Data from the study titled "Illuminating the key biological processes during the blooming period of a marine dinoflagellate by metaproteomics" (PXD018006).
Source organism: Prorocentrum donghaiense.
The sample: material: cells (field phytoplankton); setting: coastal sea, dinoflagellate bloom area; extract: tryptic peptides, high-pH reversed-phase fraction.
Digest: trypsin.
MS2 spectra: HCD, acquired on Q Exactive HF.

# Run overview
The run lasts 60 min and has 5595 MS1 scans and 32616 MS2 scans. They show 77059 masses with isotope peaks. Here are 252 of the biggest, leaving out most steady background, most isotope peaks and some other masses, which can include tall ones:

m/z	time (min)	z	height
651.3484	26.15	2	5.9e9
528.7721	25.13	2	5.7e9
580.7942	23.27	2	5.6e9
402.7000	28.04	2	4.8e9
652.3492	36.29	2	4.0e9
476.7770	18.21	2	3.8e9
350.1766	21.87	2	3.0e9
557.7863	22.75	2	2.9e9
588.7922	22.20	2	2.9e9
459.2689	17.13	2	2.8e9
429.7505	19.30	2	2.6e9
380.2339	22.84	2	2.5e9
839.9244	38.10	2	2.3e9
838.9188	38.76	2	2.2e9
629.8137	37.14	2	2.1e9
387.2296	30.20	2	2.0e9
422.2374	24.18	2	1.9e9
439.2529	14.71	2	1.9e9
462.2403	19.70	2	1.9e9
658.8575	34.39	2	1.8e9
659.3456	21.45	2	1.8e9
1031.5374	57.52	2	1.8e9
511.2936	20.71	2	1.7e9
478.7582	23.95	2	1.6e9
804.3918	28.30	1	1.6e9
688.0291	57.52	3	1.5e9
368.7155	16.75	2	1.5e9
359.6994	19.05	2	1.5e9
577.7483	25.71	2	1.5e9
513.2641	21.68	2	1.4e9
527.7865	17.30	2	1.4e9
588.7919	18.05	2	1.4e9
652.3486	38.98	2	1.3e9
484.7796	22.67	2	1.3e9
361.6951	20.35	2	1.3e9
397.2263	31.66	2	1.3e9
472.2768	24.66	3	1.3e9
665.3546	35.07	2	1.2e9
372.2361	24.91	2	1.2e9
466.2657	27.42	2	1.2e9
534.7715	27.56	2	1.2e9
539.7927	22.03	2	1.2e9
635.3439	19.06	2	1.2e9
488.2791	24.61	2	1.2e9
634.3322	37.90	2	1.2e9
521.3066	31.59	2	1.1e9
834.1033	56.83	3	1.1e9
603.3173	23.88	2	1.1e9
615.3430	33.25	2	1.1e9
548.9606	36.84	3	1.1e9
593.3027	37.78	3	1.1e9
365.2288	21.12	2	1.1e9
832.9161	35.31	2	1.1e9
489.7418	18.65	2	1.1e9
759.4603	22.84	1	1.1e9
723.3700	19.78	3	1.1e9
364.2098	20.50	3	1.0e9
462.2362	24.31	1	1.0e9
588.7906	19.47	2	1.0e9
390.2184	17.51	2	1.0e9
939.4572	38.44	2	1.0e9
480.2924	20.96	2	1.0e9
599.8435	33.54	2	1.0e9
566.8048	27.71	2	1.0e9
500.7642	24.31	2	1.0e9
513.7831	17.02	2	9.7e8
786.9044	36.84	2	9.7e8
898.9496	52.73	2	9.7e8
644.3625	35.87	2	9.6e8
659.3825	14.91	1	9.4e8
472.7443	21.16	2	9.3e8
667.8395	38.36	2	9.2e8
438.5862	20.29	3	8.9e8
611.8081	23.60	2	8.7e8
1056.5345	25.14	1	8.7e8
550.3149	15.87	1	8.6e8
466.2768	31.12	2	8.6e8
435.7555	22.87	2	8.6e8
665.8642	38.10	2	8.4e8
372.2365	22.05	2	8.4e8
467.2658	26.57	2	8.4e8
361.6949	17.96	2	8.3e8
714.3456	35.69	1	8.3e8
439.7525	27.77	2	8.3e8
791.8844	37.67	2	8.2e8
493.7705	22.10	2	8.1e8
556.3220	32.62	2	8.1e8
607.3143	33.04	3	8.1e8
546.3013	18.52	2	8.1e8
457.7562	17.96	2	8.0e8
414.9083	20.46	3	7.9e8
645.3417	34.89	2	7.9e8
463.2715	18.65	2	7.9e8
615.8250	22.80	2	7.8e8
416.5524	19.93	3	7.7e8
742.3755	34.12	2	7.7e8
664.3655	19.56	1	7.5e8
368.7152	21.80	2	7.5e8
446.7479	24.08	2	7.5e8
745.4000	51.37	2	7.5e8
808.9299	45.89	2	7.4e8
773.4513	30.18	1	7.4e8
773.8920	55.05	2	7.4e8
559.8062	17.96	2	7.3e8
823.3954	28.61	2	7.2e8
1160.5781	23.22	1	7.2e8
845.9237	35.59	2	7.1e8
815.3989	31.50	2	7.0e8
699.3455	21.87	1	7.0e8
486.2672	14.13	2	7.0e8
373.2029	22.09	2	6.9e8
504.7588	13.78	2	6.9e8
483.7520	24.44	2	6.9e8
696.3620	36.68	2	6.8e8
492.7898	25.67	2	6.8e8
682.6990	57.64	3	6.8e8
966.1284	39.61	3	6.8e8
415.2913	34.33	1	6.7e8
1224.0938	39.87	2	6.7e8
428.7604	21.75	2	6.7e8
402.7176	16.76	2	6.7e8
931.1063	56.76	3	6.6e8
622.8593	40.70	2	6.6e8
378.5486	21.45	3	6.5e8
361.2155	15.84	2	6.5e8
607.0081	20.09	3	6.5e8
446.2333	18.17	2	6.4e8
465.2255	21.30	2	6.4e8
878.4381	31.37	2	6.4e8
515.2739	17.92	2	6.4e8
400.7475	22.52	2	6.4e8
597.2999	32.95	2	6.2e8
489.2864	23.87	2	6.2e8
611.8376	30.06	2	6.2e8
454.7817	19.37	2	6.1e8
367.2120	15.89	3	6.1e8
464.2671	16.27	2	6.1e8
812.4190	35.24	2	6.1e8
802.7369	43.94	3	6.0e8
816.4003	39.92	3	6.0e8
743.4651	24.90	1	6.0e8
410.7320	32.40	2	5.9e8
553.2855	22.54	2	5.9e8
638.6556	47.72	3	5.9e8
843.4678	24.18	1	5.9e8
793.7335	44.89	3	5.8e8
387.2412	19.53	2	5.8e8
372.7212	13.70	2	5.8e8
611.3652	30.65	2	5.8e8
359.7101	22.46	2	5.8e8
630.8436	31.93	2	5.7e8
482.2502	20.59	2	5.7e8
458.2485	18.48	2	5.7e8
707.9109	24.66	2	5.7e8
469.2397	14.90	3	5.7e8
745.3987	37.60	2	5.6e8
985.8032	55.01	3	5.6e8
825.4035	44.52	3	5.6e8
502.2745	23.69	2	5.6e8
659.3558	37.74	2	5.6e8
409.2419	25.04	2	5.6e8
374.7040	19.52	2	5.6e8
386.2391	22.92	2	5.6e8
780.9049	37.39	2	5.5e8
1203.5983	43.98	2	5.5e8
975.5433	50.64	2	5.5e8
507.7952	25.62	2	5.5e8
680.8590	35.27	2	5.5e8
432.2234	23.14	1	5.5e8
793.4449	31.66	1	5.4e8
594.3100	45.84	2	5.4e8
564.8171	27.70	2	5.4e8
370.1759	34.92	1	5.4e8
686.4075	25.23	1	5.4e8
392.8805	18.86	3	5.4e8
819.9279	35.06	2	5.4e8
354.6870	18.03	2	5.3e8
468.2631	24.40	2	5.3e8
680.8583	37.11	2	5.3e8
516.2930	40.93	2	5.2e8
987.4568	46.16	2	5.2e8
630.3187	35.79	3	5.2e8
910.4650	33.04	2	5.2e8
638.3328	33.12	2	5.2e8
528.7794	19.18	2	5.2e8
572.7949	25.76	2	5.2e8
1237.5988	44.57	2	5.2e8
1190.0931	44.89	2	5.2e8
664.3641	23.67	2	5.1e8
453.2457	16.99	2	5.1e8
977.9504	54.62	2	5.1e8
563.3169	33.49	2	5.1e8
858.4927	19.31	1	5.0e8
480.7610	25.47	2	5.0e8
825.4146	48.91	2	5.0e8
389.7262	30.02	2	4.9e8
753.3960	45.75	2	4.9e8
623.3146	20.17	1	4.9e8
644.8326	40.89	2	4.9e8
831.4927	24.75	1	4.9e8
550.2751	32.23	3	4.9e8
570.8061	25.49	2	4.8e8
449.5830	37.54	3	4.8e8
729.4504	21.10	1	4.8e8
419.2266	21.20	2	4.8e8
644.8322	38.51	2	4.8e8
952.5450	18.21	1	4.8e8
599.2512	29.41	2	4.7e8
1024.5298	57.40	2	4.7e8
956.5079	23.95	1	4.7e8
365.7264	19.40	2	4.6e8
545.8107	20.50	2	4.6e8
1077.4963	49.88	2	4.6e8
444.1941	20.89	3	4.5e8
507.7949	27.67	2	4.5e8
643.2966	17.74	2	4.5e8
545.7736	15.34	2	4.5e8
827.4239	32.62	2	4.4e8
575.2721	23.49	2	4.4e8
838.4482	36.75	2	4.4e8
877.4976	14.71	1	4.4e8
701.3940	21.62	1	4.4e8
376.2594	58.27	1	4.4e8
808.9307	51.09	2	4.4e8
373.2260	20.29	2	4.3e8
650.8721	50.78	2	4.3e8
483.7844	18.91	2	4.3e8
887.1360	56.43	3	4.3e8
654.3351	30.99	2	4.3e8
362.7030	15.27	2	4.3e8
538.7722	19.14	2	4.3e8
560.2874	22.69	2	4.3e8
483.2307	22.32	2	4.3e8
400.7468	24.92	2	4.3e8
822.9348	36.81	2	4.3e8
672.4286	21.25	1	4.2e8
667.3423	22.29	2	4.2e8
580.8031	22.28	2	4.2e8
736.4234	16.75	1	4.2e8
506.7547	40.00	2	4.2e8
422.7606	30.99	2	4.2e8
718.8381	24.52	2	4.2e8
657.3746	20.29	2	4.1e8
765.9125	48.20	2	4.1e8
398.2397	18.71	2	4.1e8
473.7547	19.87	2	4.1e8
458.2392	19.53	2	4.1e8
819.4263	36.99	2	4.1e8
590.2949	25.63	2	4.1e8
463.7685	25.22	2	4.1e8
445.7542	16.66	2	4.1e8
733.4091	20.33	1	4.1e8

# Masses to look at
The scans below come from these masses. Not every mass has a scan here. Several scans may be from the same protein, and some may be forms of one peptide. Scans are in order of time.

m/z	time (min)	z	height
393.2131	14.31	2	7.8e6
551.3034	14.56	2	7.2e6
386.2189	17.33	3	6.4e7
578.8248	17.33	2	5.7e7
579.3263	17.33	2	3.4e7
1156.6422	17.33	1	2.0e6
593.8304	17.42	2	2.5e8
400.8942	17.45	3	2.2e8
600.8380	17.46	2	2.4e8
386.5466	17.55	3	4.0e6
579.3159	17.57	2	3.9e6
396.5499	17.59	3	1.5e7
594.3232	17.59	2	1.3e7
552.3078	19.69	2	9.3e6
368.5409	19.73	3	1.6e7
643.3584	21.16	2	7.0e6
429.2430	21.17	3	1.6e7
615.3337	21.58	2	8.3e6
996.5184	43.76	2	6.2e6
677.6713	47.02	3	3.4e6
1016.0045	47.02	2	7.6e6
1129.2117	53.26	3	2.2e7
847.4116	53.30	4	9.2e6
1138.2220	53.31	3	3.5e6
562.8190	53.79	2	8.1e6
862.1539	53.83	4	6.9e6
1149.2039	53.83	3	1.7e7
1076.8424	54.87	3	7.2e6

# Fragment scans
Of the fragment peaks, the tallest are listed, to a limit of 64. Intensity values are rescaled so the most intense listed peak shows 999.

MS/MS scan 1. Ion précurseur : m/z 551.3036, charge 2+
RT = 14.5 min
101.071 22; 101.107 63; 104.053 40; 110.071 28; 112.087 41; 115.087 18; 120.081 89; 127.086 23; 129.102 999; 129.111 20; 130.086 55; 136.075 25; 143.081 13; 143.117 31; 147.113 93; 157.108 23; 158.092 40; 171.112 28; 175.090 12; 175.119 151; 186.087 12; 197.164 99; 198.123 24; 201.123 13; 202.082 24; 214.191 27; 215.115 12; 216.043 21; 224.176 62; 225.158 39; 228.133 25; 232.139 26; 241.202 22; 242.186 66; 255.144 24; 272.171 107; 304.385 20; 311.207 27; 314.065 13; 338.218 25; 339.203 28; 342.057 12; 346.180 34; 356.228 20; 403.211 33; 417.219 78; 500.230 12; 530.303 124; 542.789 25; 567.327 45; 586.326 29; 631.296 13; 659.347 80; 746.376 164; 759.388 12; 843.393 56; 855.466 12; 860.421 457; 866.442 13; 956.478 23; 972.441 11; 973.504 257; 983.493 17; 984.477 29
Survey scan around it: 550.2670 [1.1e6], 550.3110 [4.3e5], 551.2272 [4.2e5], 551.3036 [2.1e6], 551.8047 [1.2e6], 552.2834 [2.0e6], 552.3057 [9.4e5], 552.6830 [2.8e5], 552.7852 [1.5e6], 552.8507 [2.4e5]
Likeliest peptide: KLNSELANGR
Estimated probability: 0.50
Other contenders: KLNSEIANGR (prob. 0.50)
Mass alone cannot separate the I and L versions.
Annotated peaks (top candidate): 101.107 = a1, 112.087 = Imm-R-NH3, 157.108 = y1-H2O, 158.092 = y1-NH3, 175.119 = y1, 186.087 = internal AN, 202.082 = internal NS, 214.191 = a2, 215.115 = y2-NH3, 224.176 = b2-H2O, 225.158 = b2-NH3, 228.133 = internal LN, 232.139 = y2, 242.186 = b2, 338.218 = b3-H2O, 339.203 = b3-NH3, 346.180 = y3, 356.228 = b3, 417.219 = y4, 530.303 = y5, 542.789 = prec-NH3 2+, 659.347 = y6, 746.376 = y7, 843.393 = y8-NH3, 860.421 = y8, 956.478 = y9-NH3, 973.504 = y9

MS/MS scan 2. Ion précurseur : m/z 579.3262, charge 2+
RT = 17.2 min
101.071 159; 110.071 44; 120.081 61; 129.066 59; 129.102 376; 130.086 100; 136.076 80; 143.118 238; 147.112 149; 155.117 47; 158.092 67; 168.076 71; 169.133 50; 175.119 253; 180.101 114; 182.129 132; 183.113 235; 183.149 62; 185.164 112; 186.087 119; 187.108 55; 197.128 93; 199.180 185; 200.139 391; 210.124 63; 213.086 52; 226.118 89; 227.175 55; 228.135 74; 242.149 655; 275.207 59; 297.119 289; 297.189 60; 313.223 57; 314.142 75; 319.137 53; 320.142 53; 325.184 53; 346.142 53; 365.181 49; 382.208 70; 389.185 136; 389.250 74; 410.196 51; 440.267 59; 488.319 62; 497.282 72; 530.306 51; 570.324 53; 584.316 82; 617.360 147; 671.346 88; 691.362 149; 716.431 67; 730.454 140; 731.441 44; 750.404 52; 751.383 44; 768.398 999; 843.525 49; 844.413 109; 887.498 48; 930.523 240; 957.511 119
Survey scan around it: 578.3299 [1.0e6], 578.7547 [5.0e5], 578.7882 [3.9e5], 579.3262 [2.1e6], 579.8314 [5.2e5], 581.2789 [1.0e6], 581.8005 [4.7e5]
Likeliest peptide: AKLNAELANGR at M+1
Estimated probability: 0.65
Other contenders: other (prob. 0.35)
Annotated peaks: 158.092 = y1-NH3, 175.119 = y1, 182.129 = b2-H2O, 183.113 = b2-NH3, 200.139 = b2, 313.223 = b3, 530.306 = y5, 957.511 = y9

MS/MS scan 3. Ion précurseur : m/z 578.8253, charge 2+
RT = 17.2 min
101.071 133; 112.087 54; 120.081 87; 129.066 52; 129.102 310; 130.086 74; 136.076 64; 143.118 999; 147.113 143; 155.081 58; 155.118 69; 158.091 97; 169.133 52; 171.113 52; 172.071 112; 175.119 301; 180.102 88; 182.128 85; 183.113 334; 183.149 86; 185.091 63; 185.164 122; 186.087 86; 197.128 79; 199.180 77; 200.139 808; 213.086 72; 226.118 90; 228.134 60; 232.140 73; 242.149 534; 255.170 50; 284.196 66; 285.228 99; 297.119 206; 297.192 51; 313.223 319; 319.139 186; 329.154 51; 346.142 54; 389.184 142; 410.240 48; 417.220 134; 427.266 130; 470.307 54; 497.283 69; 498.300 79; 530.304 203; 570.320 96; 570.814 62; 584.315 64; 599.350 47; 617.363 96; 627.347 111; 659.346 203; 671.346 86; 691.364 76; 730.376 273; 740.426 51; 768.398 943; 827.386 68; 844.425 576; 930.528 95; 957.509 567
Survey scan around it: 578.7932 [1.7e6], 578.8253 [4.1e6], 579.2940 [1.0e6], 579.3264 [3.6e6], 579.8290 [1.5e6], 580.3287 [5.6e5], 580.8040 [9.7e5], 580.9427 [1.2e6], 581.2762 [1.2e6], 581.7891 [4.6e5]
Likeliest peptide: AKLNAELANGR
Estimated probability: 0.99
Other contenders: none
Annotated peaks: 112.087 = Imm-R-NH3, 158.091 = y1-NH3, 172.071 = internal NG, 175.119 = y1, 182.128 = b2-H2O, 183.113 = b2-NH3, 186.087 = internal NA, 200.139 = b2, 228.134 = internal LN, 232.140 = y2, 285.228 = a3, 313.223 = b3, 329.154 = y3-NH3, 410.240 = b4-NH3, 417.220 = y4, 427.266 = b4, 470.307 = a5, 498.300 = b5, 530.304 = y5, 599.350 = a6, 627.347 = b6, 659.346 = y6, 730.376 = y7, 740.426 = b7, 844.425 = y8, 957.509 = y9

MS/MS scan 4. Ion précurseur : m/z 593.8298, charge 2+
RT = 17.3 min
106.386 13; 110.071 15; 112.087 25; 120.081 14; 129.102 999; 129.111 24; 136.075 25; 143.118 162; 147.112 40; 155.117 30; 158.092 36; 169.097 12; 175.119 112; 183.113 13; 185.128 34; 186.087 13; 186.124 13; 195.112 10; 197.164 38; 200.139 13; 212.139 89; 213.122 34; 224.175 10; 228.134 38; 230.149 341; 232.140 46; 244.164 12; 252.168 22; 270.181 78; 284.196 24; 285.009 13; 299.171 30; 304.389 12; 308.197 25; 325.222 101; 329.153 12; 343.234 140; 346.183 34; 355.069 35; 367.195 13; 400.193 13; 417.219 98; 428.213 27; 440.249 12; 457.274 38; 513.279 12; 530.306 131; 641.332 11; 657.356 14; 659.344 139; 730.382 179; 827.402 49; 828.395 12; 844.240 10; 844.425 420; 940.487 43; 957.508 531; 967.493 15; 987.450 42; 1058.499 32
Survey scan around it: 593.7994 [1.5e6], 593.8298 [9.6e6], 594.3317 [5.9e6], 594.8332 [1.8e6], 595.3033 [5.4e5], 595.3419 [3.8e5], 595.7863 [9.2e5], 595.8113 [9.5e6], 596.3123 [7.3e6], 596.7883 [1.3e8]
Likeliest peptide: TKLNAELANGR
Estimated probability: 0.55
Other contenders: TKLNAEIANGR (prob. 0.40)
Mass alone cannot separate the I and L versions.
Annotated peaks (top candidate): 112.087 = Imm-R-NH3, 158.092 = y1-NH3, 175.119 = y1, 185.128 = internal LA, 186.087 = internal NA, 200.139 = internal LN-CO, 212.139 = b2-H2O, 213.122 = b2-NH3, 228.134 = internal LN, 230.149 = b2, 232.140 = y2, 299.171 = internal LNA, 325.222 = b3-H2O, 329.153 = y3-NH3, 343.234 = b3, 346.183 = y3, 400.193 = y4-NH3, 417.219 = y4, 428.213 = internal LNAE, 440.249 = b4-NH3, 457.274 = b4, 513.279 = y5-NH3, 530.306 = y5, 641.332 = y6-H2O, 657.356 = b6, 659.344 = y6, 730.382 = y7, 827.402 = y8-NH3, 844.425 = y8, 940.487 = y9-NH3, 957.508 = y9

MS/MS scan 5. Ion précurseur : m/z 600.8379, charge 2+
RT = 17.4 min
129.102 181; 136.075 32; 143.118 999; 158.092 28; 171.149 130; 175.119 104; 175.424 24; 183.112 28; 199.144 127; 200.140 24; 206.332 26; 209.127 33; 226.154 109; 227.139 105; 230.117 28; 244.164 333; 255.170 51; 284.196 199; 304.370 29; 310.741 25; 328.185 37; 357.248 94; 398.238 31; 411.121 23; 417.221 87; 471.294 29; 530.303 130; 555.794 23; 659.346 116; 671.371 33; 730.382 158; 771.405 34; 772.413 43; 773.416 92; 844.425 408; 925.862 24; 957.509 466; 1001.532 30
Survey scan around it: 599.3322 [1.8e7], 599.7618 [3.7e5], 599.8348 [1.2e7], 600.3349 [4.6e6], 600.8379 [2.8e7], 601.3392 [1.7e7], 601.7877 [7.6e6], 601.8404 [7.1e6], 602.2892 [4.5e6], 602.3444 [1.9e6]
Likeliest peptide: TK[Methyl]LNAELANGR
Estimated probability: 0.45
Other contenders: TK[Methyl]LNAEIANGR (prob. 0.40)
Mass alone cannot separate the I and L versions.
Annotated peaks (top candidate): 158.092 = y1-NH3, 175.119 = y1, 226.154 = b2-H2O, 227.139 = b2-NH3, 244.164 = b2, 357.248 = b3, 417.221 = y4, 471.294 = b4, 530.303 = y5, 659.346 = y6, 671.371 = b6, 730.382 = y7, 844.425 = y8, 957.509 = y9

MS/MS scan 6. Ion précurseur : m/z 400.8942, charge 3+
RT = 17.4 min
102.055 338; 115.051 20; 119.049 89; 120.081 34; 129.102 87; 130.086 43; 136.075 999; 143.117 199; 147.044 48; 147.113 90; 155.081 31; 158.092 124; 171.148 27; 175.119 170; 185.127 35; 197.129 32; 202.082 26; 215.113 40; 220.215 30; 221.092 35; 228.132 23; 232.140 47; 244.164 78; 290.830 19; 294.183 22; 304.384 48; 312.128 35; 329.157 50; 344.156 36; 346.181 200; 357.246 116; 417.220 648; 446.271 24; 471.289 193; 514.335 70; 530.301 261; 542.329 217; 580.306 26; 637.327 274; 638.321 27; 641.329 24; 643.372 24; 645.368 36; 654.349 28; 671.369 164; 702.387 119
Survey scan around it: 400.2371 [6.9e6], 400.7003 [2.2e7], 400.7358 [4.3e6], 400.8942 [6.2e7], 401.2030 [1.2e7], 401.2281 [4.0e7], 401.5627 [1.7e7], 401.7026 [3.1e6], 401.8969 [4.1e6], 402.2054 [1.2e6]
Likeliest peptide: TK[Methyl]LNAELANGR
Estimated probability: 0.45
Other contenders: TK[Methyl]LNAEIANGR (prob. 0.40)
Mass alone cannot separate the I and L versions.
Annotated peaks (top candidate): 102.055 = Imm-E, 158.092 = y1-NH3, 175.119 = y1, 185.127 = internal LA, 215.113 = y2-NH3, 228.132 = internal LN, 232.140 = y2, 244.164 = b2, 329.157 = y3-NH3, 346.181 = y3, 357.246 = b3, 417.220 = y4, 471.289 = b4, 514.335 = a5, 530.301 = y5, 542.329 = b5, 641.329 = y6-H2O, 643.372 = a6, 654.349 = b6-NH3, 671.369 = b6

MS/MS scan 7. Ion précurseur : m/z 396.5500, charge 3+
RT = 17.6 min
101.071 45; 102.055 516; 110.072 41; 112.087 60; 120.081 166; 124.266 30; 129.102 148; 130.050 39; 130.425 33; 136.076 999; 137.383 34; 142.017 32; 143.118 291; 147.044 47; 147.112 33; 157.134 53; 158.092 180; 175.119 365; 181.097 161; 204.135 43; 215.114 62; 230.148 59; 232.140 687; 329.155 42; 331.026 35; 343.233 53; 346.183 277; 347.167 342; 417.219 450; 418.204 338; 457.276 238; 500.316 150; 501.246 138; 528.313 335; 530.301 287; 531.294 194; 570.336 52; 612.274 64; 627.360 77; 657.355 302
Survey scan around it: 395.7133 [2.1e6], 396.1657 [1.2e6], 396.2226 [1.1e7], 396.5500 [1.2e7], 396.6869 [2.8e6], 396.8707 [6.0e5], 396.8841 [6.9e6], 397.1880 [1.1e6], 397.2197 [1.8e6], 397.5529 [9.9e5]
Likeliest peptide: TKLNAELAN[Deamidated]GR
Estimated probability: 0.50
Other contenders: TKLNAEIAN[Deamidated]GR (prob. 0.45)
Mass alone cannot separate the I and L versions.
Annotated peaks (top candidate): 102.055 = Imm-E, 112.087 = Imm-R-NH3, 158.092 = y1-NH3, 175.119 = y1, 215.114 = y2-NH3, 230.148 = b2, 232.140 = y2, 329.155 = y3-H2O, 343.233 = b3, 347.167 = y3, 418.204 = y4, 457.276 = b4, 500.316 = a5, 528.313 = b5, 657.355 = b6

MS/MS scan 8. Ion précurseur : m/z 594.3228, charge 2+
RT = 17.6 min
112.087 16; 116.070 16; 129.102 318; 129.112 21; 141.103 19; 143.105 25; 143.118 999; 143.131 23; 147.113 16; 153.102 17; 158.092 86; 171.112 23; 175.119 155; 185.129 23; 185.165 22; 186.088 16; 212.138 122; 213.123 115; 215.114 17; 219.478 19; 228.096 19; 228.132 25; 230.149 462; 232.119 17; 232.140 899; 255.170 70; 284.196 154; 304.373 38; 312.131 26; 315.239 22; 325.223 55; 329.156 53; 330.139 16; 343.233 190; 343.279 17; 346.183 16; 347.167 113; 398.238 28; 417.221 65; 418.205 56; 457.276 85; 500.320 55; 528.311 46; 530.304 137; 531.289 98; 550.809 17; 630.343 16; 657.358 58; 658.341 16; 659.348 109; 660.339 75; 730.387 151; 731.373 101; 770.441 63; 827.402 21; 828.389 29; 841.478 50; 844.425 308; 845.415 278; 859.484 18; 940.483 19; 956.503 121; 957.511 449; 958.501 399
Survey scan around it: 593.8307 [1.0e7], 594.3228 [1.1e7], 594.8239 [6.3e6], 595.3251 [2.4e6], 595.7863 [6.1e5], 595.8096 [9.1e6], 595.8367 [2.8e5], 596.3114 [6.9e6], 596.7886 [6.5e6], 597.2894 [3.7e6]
Likeliest peptide: TKLNAELAN[Deamidated]GR
Estimated probability: 0.50
Other contenders: TKLNAEIAN[Deamidated]GR (prob. 0.45)
Mass alone cannot separate the I and L versions.
Annotated peaks (top candidate): 112.087 = Imm-R-NH3, 129.112 = Imm-R, 158.092 = y1-NH3, 175.119 = y1, 185.129 = internal LA, 186.088 = internal NA, 212.138 = b2-H2O, 213.123 = b2-NH3, 215.114 = y2-NH3, 228.132 = internal LN, 230.149 = b2, 232.140 = y2, 315.239 = a3, 325.223 = b3-H2O, 329.156 = y3-H2O, 330.139 = y3-NH3, 343.233 = b3, 347.167 = y3, 418.205 = y4, 457.276 = b4, 500.320 = a5, 528.311 = b5, 531.289 = y5, 657.358 = b6, 660.339 = y6, 731.373 = y7, 770.441 = b7, 827.402 = y8-H2O, 828.389 = y8-NH3, 841.478 = b8, 845.415 = y8, 940.483 = y9-H2O, 956.503 = b9, 958.501 = y9

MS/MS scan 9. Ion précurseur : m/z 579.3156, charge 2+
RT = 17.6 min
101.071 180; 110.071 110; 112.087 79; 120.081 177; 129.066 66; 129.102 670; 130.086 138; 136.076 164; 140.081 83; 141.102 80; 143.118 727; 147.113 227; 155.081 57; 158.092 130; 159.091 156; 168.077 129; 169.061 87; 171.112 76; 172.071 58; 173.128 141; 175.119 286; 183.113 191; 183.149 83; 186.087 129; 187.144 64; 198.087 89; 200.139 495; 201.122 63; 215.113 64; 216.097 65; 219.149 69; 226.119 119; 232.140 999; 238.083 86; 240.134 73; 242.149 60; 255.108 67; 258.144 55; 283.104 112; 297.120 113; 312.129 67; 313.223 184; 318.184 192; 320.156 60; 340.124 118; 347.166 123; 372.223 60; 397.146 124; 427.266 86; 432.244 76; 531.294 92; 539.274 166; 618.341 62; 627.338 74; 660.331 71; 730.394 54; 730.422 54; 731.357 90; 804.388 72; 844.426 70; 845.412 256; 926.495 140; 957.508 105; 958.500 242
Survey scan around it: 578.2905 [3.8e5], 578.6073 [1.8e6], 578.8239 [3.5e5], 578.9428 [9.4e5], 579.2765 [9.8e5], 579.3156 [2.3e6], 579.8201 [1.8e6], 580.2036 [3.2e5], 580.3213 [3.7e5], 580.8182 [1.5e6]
Against scan 3, this peptide measures about 0.98 Da heavier. Recurring here: that scan's b2, b3, b4, b6, y1 and y2. Shifted by that mass: that scan's y5 to 531.294, y6 to 660.331, y8 to 845.412, y9 to 958.500.
Likeliest peptide: AKLNAELAN[Deamidated]GR
Estimated probability: 0.99
Other contenders: none
Annotated peaks: 112.087 = Imm-R-NH3, 158.092 = y1-NH3, 175.119 = y1, 183.113 = b2-NH3, 200.139 = b2, 215.113 = y2-NH3, 232.140 = y2, 313.223 = b3, 347.166 = y3, 427.266 = b4, 531.294 = y5, 627.338 = b6, 660.331 = y6, 845.412 = y8, 926.495 = b9, 958.500 = y9

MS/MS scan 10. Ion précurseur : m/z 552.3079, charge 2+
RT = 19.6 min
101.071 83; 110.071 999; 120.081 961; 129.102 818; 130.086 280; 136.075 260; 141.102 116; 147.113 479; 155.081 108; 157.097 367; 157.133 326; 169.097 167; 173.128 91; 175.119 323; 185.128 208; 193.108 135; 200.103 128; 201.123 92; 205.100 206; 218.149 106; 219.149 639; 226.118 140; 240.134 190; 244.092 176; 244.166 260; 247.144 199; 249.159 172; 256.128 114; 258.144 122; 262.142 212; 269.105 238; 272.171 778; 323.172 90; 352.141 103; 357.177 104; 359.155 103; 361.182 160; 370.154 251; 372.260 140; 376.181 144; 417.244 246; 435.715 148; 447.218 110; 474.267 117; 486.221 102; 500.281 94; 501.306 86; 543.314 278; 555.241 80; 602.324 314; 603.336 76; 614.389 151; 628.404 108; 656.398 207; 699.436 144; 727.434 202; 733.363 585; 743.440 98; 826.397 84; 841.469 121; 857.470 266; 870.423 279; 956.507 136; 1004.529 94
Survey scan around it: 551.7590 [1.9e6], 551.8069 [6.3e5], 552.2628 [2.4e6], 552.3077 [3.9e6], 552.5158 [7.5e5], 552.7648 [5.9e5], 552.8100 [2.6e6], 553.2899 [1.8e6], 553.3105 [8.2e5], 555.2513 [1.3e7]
Likeliest peptide: VFNELEKPK
Estimated probability: 0.99
Other contenders: none
Annotated peaks: 120.081 = Imm-F, 129.102 = y1-H2O, 130.086 = y1-NH3, 147.113 = y1, 219.149 = a2, 244.166 = y2, 247.144 = b2, 357.177 = internal NEL, 361.182 = b3, 372.260 = y3, 486.221 = internal NELE, 501.306 = y4, 614.389 = y5, 743.440 = y6, 857.470 = y7, 1004.529 = y8

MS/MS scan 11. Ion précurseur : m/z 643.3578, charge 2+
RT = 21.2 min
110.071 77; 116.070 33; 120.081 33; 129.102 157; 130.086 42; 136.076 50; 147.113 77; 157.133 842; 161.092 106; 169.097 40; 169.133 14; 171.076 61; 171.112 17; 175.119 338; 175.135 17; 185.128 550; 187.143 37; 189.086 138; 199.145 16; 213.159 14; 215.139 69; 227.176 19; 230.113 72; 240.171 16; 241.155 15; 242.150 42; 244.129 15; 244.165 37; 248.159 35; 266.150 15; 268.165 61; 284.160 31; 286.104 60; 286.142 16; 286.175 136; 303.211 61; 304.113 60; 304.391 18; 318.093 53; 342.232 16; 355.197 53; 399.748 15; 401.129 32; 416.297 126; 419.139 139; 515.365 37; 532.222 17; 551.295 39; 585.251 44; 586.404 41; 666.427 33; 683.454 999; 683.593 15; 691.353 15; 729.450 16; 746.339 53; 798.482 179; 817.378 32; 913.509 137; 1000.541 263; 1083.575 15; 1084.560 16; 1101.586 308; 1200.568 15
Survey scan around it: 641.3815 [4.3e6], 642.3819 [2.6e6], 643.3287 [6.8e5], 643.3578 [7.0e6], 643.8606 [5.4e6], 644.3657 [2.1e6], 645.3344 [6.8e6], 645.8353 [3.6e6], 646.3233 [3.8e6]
Likeliest peptide: ALTSDDPAVLKR
Estimated probability: 0.99
Other contenders: none
Annotated peaks: 157.133 = a2, 161.092 = internal TS-CO, 169.097 = internal PA, 171.076 = internal TS-H2O, 171.112 = internal AV, 175.119 = y1, 185.128 = b2, 187.143 = internal LT-CO, 189.086 = internal TS, 213.159 = internal VL, 215.139 = internal LT, 268.165 = b3-H2O, 286.104 = internal TSD-H2O, 286.175 = b3, 303.211 = y2, 304.113 = internal TSD, 318.093 = internal SDD, 342.232 = y6 2+, 355.197 = b4-H2O, 399.748 = y7 2+, 416.297 = y3, 419.139 = internal TSDD, 515.365 = y4, 551.295 = y10 2+, 585.251 = b6-H2O, 586.404 = y5, 666.427 = y6-NH3, 683.454 = y6, 798.482 = y7, 913.509 = y8, 1000.541 = y9, 1083.575 = y10-H2O, 1084.560 = y10-NH3, 1101.586 = y10

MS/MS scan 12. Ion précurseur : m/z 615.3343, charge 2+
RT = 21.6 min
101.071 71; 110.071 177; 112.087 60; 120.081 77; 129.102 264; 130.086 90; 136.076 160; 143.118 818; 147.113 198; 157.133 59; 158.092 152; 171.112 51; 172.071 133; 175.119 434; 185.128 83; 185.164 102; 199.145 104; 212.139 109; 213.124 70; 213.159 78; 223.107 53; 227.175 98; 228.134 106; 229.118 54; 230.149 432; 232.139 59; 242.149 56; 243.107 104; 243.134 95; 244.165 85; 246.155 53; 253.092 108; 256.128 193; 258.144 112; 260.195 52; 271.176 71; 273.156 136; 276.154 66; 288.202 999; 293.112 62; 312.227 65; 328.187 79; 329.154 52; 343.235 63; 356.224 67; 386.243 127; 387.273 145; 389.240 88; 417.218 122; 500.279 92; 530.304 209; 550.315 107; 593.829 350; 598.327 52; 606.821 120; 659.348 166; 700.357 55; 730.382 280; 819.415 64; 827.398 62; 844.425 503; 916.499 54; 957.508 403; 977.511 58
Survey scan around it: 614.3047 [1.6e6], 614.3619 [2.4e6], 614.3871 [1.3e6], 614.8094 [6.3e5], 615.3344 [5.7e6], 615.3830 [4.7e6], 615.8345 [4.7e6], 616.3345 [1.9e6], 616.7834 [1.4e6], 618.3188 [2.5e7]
Likeliest peptide: [Carbamyl]-TKLNAELANGR
Estimated probability: 0.80
Other contenders: TK[Carbamyl]LNAELANGR (prob. 0.05); TK[Carbamyl]LNAEIANGR (prob. 0.05)
Annotated peaks (top candidate): 112.087 = Imm-R-NH3, 158.092 = y1-NH3, 175.119 = y1, 232.139 = y2, 243.107 = internal ANG, 256.128 = b2-NH3, 273.156 = b2, 329.154 = y3-NH3, 386.243 = b3, 417.218 = y4, 500.279 = b4, 530.304 = y5, 606.821 = prec-NH3 2+, 659.348 = y6, 700.357 = b6, 730.382 = y7, 827.398 = y8-NH3, 844.425 = y8, 957.508 = y9

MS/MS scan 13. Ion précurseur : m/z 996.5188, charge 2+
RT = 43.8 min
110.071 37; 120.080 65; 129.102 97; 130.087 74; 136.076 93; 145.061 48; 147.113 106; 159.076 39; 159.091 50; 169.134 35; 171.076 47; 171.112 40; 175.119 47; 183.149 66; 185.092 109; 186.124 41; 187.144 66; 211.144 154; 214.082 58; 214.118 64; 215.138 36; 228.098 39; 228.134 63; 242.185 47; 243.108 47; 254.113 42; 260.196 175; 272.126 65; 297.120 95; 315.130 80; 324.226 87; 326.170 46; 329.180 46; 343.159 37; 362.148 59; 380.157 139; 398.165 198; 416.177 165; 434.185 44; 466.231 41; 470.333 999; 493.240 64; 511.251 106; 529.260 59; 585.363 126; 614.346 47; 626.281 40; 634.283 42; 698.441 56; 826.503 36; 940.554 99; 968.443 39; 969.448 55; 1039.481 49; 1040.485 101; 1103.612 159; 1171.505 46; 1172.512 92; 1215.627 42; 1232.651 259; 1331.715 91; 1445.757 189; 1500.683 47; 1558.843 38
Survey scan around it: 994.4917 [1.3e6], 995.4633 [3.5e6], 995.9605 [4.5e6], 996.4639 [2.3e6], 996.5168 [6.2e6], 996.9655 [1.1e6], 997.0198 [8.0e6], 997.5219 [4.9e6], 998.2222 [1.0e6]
Likeliest peptide: GSSTTINVEYNQLDPLLK
Estimated probability: 0.99
Other contenders: none
Annotated peaks: 129.102 = y1-H2O, 130.087 = y1-NH3, 136.076 = Imm-Y, 145.061 = b2, 147.113 = y1, 183.149 = internal PL-CO, 186.124 = internal NV-CO, 187.144 = internal TI-CO, 211.144 = internal PL, 214.082 = b3-H2O, 214.118 = internal NV, 215.138 = internal TI, 228.134 = internal IN, 242.185 = y2-H2O, 243.108 = internal NQ, 260.196 = y2, 315.130 = b4-H2O, 324.226 = internal PLL, 326.170 = internal LDP, 329.180 = internal TIN, 343.159 = internal NVE, 416.177 = b5-H2O, 434.185 = b5, 470.333 = y4, 529.260 = b6-H2O, 585.363 = y5, 698.441 = y6, 826.503 = y7, 940.554 = y8, 1103.612 = y9, 1215.627 = y10-NH3, 1232.651 = y10, 1331.715 = y11, 1445.757 = y12, 1558.843 = y13

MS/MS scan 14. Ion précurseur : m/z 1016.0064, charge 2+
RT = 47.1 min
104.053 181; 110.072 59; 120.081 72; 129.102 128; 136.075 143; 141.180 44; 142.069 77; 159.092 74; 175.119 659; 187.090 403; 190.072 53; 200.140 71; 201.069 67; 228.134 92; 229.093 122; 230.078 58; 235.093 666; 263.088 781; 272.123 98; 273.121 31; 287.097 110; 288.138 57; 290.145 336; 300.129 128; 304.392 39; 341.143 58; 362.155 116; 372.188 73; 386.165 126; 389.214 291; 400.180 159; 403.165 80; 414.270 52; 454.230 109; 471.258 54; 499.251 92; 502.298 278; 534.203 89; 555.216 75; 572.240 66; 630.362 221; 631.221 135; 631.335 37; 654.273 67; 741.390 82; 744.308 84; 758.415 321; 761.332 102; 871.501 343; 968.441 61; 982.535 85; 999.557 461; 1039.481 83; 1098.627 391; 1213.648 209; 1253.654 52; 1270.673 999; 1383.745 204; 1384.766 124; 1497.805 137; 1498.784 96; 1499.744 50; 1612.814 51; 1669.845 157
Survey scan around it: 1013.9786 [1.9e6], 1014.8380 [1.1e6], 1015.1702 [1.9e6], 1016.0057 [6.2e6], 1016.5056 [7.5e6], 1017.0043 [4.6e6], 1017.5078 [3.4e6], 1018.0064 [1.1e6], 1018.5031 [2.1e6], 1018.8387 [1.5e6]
Likeliest peptide: MMVGDNLGDVQLQQLVDR
Estimated probability: 0.99
Other contenders: none
Annotated peaks: 104.053 = Imm-M, 175.119 = y1, 200.140 = internal NL-CO, 228.134 = internal NL, 230.078 = internal DN, 235.093 = a2, 263.088 = b2, 272.123 = internal VGD, 273.121 = y2-NH3, 287.097 = internal GDN, 288.138 = internal MVG, 290.145 = y2, 362.155 = b3, 372.188 = y3-NH3, 386.165 = internal VGDN, 389.214 = y3, 400.180 = internal GDNL, 403.165 = internal MVGD, 502.298 = y4, 534.203 = b5, 630.362 = y5, 631.221 = b6-NH3, 741.390 = y6-NH3, 744.308 = b7-NH3, 758.415 = y6, 761.332 = b7, 871.501 = y7, 982.535 = y8-NH3, 999.557 = y8, 1098.627 = y9, 1213.648 = y10, 1253.654 = y11-NH3, 1270.673 = y11, 1383.745 = y12, 1497.805 = y13, 1612.814 = y14, 1669.845 = y15

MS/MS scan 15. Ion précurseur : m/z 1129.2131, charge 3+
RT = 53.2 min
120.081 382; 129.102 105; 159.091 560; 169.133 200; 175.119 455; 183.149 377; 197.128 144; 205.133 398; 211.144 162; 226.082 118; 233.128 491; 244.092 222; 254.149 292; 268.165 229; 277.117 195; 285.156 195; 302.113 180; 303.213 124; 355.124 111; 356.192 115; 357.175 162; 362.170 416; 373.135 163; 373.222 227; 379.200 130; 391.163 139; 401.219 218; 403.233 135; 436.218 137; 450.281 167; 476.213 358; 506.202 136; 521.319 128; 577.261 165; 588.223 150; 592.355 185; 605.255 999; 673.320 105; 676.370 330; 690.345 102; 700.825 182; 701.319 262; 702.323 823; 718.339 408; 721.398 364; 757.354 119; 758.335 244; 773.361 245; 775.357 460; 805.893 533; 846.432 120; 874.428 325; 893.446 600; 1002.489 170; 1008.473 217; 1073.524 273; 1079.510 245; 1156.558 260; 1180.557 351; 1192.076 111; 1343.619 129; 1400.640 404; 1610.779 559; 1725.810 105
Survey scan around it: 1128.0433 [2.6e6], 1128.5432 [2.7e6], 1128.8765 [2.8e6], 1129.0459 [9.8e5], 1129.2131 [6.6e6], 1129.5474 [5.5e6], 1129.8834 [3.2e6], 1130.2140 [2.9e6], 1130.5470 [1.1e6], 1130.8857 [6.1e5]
Likeliest peptide: AFENELGVQAPLGFWDPIGYTADGDEAAFKR at M+1
Estimated probability: 0.95
Other contenders: none
Annotated peaks: 120.081 = Imm-F, 159.091 = Imm-W, 175.119 = y1, 244.092 = internal ADG, 268.165 = internal PLG, 285.156 = internal GVQ, 303.213 = y2, 355.124 = internal ENE-H2O, 356.192 = internal GVQA, 357.175 = internal NEL, 373.135 = internal ENE, 391.163 = internal FEN, 450.281 = y3, 506.202 = internal GFWD, 521.319 = y4, 592.355 = y5, 700.825 = y13 2+, 721.398 = y6, 805.893 = y15 2+, 893.446 = y8, 1008.473 = y9, 1079.510 = y10, 1156.558 = b11, 1180.557 = y11, 1343.619 = y12, 1400.640 = y13, 1610.779 = y15, 1725.810 = y16

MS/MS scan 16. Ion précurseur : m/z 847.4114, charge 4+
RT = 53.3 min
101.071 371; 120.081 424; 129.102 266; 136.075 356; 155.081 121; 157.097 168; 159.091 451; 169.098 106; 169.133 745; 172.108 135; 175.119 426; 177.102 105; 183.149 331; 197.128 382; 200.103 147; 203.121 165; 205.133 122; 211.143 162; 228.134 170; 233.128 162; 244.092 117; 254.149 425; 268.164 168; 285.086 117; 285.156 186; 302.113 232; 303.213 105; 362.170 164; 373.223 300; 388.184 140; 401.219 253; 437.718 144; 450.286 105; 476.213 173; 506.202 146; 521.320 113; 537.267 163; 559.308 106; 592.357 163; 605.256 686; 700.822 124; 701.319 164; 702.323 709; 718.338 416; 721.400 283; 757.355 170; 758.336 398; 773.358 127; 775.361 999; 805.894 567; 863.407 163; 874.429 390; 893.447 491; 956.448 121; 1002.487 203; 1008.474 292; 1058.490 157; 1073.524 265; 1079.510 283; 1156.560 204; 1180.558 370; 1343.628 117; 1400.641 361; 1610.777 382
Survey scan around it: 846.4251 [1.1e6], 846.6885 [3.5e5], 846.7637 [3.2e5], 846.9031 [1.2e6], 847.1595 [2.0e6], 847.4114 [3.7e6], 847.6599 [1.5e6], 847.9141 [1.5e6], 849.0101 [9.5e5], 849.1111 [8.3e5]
Likeliest peptide: AFENELGVQAPLGFWDPIGYTADGDEAAFKR at M+2
Estimated probability: 0.95
Other contenders: none
Annotated peaks: 101.071 = Imm-Q, 120.081 = Imm-F, 136.075 = Imm-Y, 159.091 = Imm-W, 175.119 = y1, 244.092 = internal ADG, 268.164 = internal PLG, 285.156 = internal GVQ, 303.213 = y2, 450.286 = y3, 506.202 = internal GFWD, 521.320 = y4, 592.357 = y5, 700.822 = y13 2+, 701.319 = y13 2+ M+1, 721.400 = y6, 805.894 = y15 2+, 863.407 = y16 2+, 893.447 = y8, 956.448 = y17 2+, 1008.474 = y9, 1058.490 = y19 2+, 1079.510 = y10, 1156.560 = b11, 1180.558 = y11, 1343.628 = y12, 1400.641 = y13, 1610.777 = y15

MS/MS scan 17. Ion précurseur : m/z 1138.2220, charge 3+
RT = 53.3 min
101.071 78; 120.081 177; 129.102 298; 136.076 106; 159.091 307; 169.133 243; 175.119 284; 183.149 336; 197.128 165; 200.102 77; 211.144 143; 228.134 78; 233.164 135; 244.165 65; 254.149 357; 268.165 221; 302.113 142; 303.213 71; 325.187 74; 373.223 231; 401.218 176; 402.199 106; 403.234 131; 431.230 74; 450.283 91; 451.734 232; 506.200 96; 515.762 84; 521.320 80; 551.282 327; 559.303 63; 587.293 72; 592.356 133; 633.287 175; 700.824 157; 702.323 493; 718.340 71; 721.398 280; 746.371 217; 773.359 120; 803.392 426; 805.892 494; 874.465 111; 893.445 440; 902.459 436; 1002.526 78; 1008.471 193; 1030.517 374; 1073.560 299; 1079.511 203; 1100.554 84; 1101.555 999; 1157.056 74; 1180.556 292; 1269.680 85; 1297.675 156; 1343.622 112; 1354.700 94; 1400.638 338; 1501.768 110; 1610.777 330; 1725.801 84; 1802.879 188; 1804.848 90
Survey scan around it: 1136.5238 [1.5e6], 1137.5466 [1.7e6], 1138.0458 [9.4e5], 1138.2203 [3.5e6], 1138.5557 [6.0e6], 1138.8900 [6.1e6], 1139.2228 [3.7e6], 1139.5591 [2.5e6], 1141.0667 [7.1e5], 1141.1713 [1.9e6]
Likeliest peptide: not identified

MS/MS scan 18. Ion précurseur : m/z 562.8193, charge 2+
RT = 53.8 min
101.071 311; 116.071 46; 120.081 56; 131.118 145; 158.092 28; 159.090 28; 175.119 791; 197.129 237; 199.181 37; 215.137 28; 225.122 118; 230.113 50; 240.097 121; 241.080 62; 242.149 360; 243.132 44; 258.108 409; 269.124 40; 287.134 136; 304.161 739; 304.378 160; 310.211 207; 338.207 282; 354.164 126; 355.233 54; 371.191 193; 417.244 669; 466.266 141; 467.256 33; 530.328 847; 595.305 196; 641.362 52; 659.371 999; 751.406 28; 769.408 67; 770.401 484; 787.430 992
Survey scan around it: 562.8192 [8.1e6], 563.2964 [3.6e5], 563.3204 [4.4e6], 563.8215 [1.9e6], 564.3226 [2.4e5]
Likeliest peptide: [Gln->pyro-Glu]-QLIQELIER
Estimated probability: 0.99
Other contenders: none
Annotated peaks: 101.071 = Imm-Q, 158.092 = y1-NH3, 175.119 = y1, 197.129 = a2, 215.137 = internal EL-CO, 225.122 = b2, 230.113 = internal QE-CO, 240.097 = internal QE-H2O, 242.149 = internal IQ, 243.132 = internal EL, 258.108 = internal QE, 287.134 = y2-NH3, 304.161 = y2, 310.211 = a3, 338.207 = b3, 355.233 = internal LIQ, 371.191 = internal IQE, 417.244 = y3, 466.266 = b4, 530.328 = y4, 595.305 = b5, 641.362 = y5-H2O, 659.371 = y5, 770.401 = y6-NH3, 787.430 = y6

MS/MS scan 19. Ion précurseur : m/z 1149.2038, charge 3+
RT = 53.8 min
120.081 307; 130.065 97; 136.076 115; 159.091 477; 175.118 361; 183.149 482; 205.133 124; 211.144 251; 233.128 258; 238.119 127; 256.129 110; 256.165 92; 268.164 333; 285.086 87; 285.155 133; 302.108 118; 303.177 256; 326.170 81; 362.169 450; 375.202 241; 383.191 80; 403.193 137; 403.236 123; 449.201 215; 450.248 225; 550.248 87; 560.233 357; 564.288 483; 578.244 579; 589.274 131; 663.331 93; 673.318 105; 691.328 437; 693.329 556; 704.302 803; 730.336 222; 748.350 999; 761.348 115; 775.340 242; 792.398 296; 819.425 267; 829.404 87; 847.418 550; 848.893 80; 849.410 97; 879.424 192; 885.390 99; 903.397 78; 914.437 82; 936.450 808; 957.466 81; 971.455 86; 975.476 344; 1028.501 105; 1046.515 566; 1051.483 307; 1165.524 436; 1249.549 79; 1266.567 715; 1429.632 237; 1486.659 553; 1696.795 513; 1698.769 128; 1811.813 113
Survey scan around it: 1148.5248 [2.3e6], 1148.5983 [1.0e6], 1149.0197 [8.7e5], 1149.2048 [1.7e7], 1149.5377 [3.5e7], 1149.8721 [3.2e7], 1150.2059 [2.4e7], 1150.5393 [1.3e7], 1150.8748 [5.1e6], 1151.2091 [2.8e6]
Likeliest peptide: AFE[Methyl]SELGVQAPTGFWDPLGYTNDGSVENFQR
Estimated probability: 0.60
Other contenders: other (prob. 0.40)
Annotated peaks: 120.081 = Imm-F, 136.076 = Imm-Y, 159.091 = Imm-W, 175.118 = y1, 183.149 = internal PL-CO, 211.144 = internal PL, 238.119 = internal PTG-H2O, 256.129 = internal PTG, 268.164 = internal PLG, 285.155 = internal GVQ, 303.177 = y2, 326.170 = internal DPL, 362.169 = b3, 383.191 = internal DPLG, 449.201 = b4, 450.248 = y3, 550.248 = a5, 560.233 = b5-H2O, 564.288 = y4, 578.244 = b5, 589.274 = internal PTGFW, 663.331 = a6, 673.318 = b6-H2O, 691.328 = b6, 693.329 = y5, 704.302 = internal PTGFWD, 730.336 = b7-H2O, 748.350 = b7, 792.398 = y6, 819.425 = a8, 829.404 = b8-H2O, 847.418 = b8, 848.893 = y15 2+, 879.424 = y7, 936.450 = y8, 957.466 = b9-H2O, 975.476 = b9, 1028.501 = b10-H2O, 1046.515 = b10, 1051.483 = y9, 1165.524 = y10, 1249.549 = y11-NH3, 1266.567 = y11, 1429.632 = y12, 1486.659 = y13, 1696.795 = y15, 1811.813 = y16

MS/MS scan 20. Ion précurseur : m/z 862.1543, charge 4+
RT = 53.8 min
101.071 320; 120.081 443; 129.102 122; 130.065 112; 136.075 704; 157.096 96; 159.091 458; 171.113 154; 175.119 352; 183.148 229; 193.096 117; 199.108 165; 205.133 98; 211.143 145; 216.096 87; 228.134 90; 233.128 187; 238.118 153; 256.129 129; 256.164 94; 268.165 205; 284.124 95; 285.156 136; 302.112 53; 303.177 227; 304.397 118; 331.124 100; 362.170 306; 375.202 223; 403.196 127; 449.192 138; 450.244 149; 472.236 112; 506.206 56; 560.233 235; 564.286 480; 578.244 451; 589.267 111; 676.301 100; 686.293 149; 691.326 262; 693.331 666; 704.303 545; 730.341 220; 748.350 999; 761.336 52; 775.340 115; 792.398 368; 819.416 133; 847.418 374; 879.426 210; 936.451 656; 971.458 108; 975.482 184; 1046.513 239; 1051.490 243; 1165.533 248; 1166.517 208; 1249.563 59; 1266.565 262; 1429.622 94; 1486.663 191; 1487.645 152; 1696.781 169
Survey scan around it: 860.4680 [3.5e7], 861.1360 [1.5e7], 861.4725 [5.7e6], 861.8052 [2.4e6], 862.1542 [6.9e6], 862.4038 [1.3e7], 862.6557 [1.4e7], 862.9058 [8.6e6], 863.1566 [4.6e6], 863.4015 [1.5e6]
Likeliest peptide: AFE[Methyl]SELGVQAPTGFWDPLGYTNDGSVENFQR
Estimated probability: 0.50
Other contenders: other (prob. 0.50)
Annotated peaks: 101.071 = Imm-Q, 120.081 = Imm-F, 129.102 = internal GV-CO, 136.075 = Imm-Y, 157.096 = internal GV, 159.091 = Imm-W, 171.113 = internal LG, 175.119 = y1, 183.148 = internal PL-CO, 199.108 = internal PT, 211.143 = internal PL, 216.096 = internal TN, 228.134 = internal VQ, 238.118 = internal PTG-H2O, 256.129 = internal PTG, 268.165 = internal PLG, 285.156 = internal GVQ, 302.112 = internal WD, 303.177 = y2, 331.124 = internal TND, 362.170 = b3, 403.196 = internal PTGF, 450.244 = y3, 506.206 = internal GFWD, 560.233 = b5-H2O, 564.286 = y4, 578.244 = b5, 676.301 = y5-NH3, 691.326 = b6, 693.331 = y5, 704.303 = internal PTGFWD, 730.341 = b7-H2O, 748.350 = b7, 792.398 = y6, 847.418 = b8, 879.426 = y7, 936.451 = y8, 975.482 = b9, 1046.513 = b10, 1051.490 = y9, 1165.533 = y10, 1266.565 = y11, 1429.622 = y12, 1486.663 = y13, 1696.781 = y15

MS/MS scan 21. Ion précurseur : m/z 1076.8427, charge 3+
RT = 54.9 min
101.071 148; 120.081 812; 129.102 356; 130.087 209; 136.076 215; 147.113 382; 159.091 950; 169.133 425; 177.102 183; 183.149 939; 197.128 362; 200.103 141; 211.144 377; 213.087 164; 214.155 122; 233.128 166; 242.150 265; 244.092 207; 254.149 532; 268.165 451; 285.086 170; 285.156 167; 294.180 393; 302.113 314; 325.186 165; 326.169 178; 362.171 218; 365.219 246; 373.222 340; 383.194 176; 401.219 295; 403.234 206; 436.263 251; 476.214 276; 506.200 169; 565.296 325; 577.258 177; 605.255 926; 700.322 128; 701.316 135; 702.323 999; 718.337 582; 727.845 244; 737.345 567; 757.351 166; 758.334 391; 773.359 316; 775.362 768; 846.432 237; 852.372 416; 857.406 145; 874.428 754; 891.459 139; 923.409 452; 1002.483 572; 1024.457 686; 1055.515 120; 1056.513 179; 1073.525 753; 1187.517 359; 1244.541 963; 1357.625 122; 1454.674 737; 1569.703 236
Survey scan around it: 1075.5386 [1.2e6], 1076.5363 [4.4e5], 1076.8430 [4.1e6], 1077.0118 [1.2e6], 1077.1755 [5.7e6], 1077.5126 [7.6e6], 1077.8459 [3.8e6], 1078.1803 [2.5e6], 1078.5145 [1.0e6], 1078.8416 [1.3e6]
Likeliest peptide: AFENELGVQAPLGFWDPIGYTADGDEAAFK
Estimated probability: 0.90
Other contenders: none
Annotated peaks: 101.071 = Imm-Q, 120.081 = Imm-F, 129.102 = y1-H2O, 130.087 = y1-NH3, 136.076 = Imm-Y, 147.113 = y1, 159.091 = Imm-W, 244.092 = internal ADG, 268.165 = internal PLG, 285.156 = internal GVQ, 294.180 = y2, 326.169 = internal DPI, 365.219 = y3, 383.194 = internal DPIG, 506.200 = internal GFWD, 565.296 = y5, 727.845 = y14 2+, 737.345 = y7, 852.372 = y8, 923.409 = y9, 1024.457 = y10, 1187.517 = y11, 1244.541 = y12, 1357.625 = y13, 1454.674 = y14, 1569.703 = y15

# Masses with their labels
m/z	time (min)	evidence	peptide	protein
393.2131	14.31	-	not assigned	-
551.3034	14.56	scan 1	KLNSELANGR (I or L uncertain)	Uncharacterized protein (A0ABN9RH50)
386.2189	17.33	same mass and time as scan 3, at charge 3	AKLNAELANGR	Uncharacterized protein (A0ABN9RH50)
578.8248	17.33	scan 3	AKLNAELANGR	Uncharacterized protein (A0ABN9RH50)
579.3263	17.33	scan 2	AKLNAELANGR at M+1 (uncertain)	Uncharacterized protein (A0ABN9RH50), if the peptide is right
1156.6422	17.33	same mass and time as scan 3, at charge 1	AKLNAELANGR	Uncharacterized protein (A0ABN9RH50)
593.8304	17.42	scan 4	TKLNAELANGR (I or L uncertain)	Uncharacterized protein (A0ABN9RH50)
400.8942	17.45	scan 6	TK[Methyl]LNAELANGR (I or L uncertain)	Uncharacterized protein (A0ABN9RH50)
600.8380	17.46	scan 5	TK[Methyl]LNAELANGR (I or L uncertain)	Uncharacterized protein (A0ABN9RH50)
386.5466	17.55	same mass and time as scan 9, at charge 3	AKLNAELAN[Deamidated]GR	Uncharacterized protein (A0ABN9RH50)
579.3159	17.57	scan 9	AKLNAELAN[Deamidated]GR	Uncharacterized protein (A0ABN9RH50)
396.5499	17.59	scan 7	TKLNAELAN[Deamidated]GR (I or L uncertain)	Uncharacterized protein (A0ABN9RH50)
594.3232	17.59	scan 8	TKLNAELAN[Deamidated]GR (I or L uncertain)	Uncharacterized protein (A0ABN9RH50)
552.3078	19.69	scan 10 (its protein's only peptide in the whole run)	VFNELEKPK	a variant or close relative of DNA/RNA-binding protein Alba-like domain-containing protein (A0ABN9QU43) (rests on one peptide)
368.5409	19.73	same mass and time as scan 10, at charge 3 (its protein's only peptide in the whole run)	VFNELEKPK	a variant or close relative of DNA/RNA-binding protein Alba-like domain-containing protein (A0ABN9QU43) (rests on one peptide)
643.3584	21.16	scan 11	ALTSDDPAVLKR	Uncharacterized protein (A0ABN9RH50)
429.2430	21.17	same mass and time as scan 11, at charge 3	ALTSDDPAVLKR	Uncharacterized protein (A0ABN9RH50)
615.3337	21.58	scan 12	[Carbamyl]-TKLNAELANGR (site uncertain)	Uncharacterized protein (A0ABN9RH50)
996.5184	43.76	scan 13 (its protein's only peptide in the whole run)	GSSTTINVEYNQLDPLLK	Uncharacterized protein (A0ABN9Y4N4) (rests on one peptide)
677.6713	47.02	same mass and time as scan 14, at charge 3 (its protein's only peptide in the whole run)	MMVGDNLGDVQLQQLVDR	EF-hand domain-containing protein (A0ABN9XM34) (rests on one peptide)
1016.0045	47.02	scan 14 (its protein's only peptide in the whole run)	MMVGDNLGDVQLQQLVDR	EF-hand domain-containing protein (A0ABN9XM34) (rests on one peptide)
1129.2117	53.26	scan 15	AFENELGVQAPLGFWDPIGYTADGDEAAFKR at M+1	Uncharacterized protein (A0ABN9RH50)
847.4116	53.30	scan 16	AFENELGVQAPLGFWDPIGYTADGDEAAFKR at M+2	Uncharacterized protein (A0ABN9RH50)
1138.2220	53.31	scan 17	not assigned	-
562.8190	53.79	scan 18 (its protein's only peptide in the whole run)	[Gln->pyro-Glu]-QLIQELIER	Uncharacterized protein (A0ABN9SPA8) (rests on one peptide)
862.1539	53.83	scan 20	AFE[Methyl]SELGVQAPTGFWDPLGYTNDGSVENFQR (uncertain)	Uncharacterized protein (A0ABN9RH50), if the peptide is right
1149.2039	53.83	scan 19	AFE[Methyl]SELGVQAPTGFWDPLGYTNDGSVENFQR (uncertain)	Uncharacterized protein (A0ABN9RH50), if the peptide is right
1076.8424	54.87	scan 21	AFENELGVQAPLGFWDPIGYTADGDEAAFK	Uncharacterized protein (A0ABN9RH50)

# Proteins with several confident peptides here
- Scans 1, 3, 4, 5, 6, 7, 8, 9, 11, 12, 15, 16 and 21: 6 peptides of Uncharacterized protein (PCOR1329_LOCUS20002, A0ABN9RH50, Prorocentrum cordatum). These scans cover residues 216-237, 1639-1649, 1855-1885 and 2166-2176 of its 2208 residues. Scans 2, 19 and 20 may belong here too.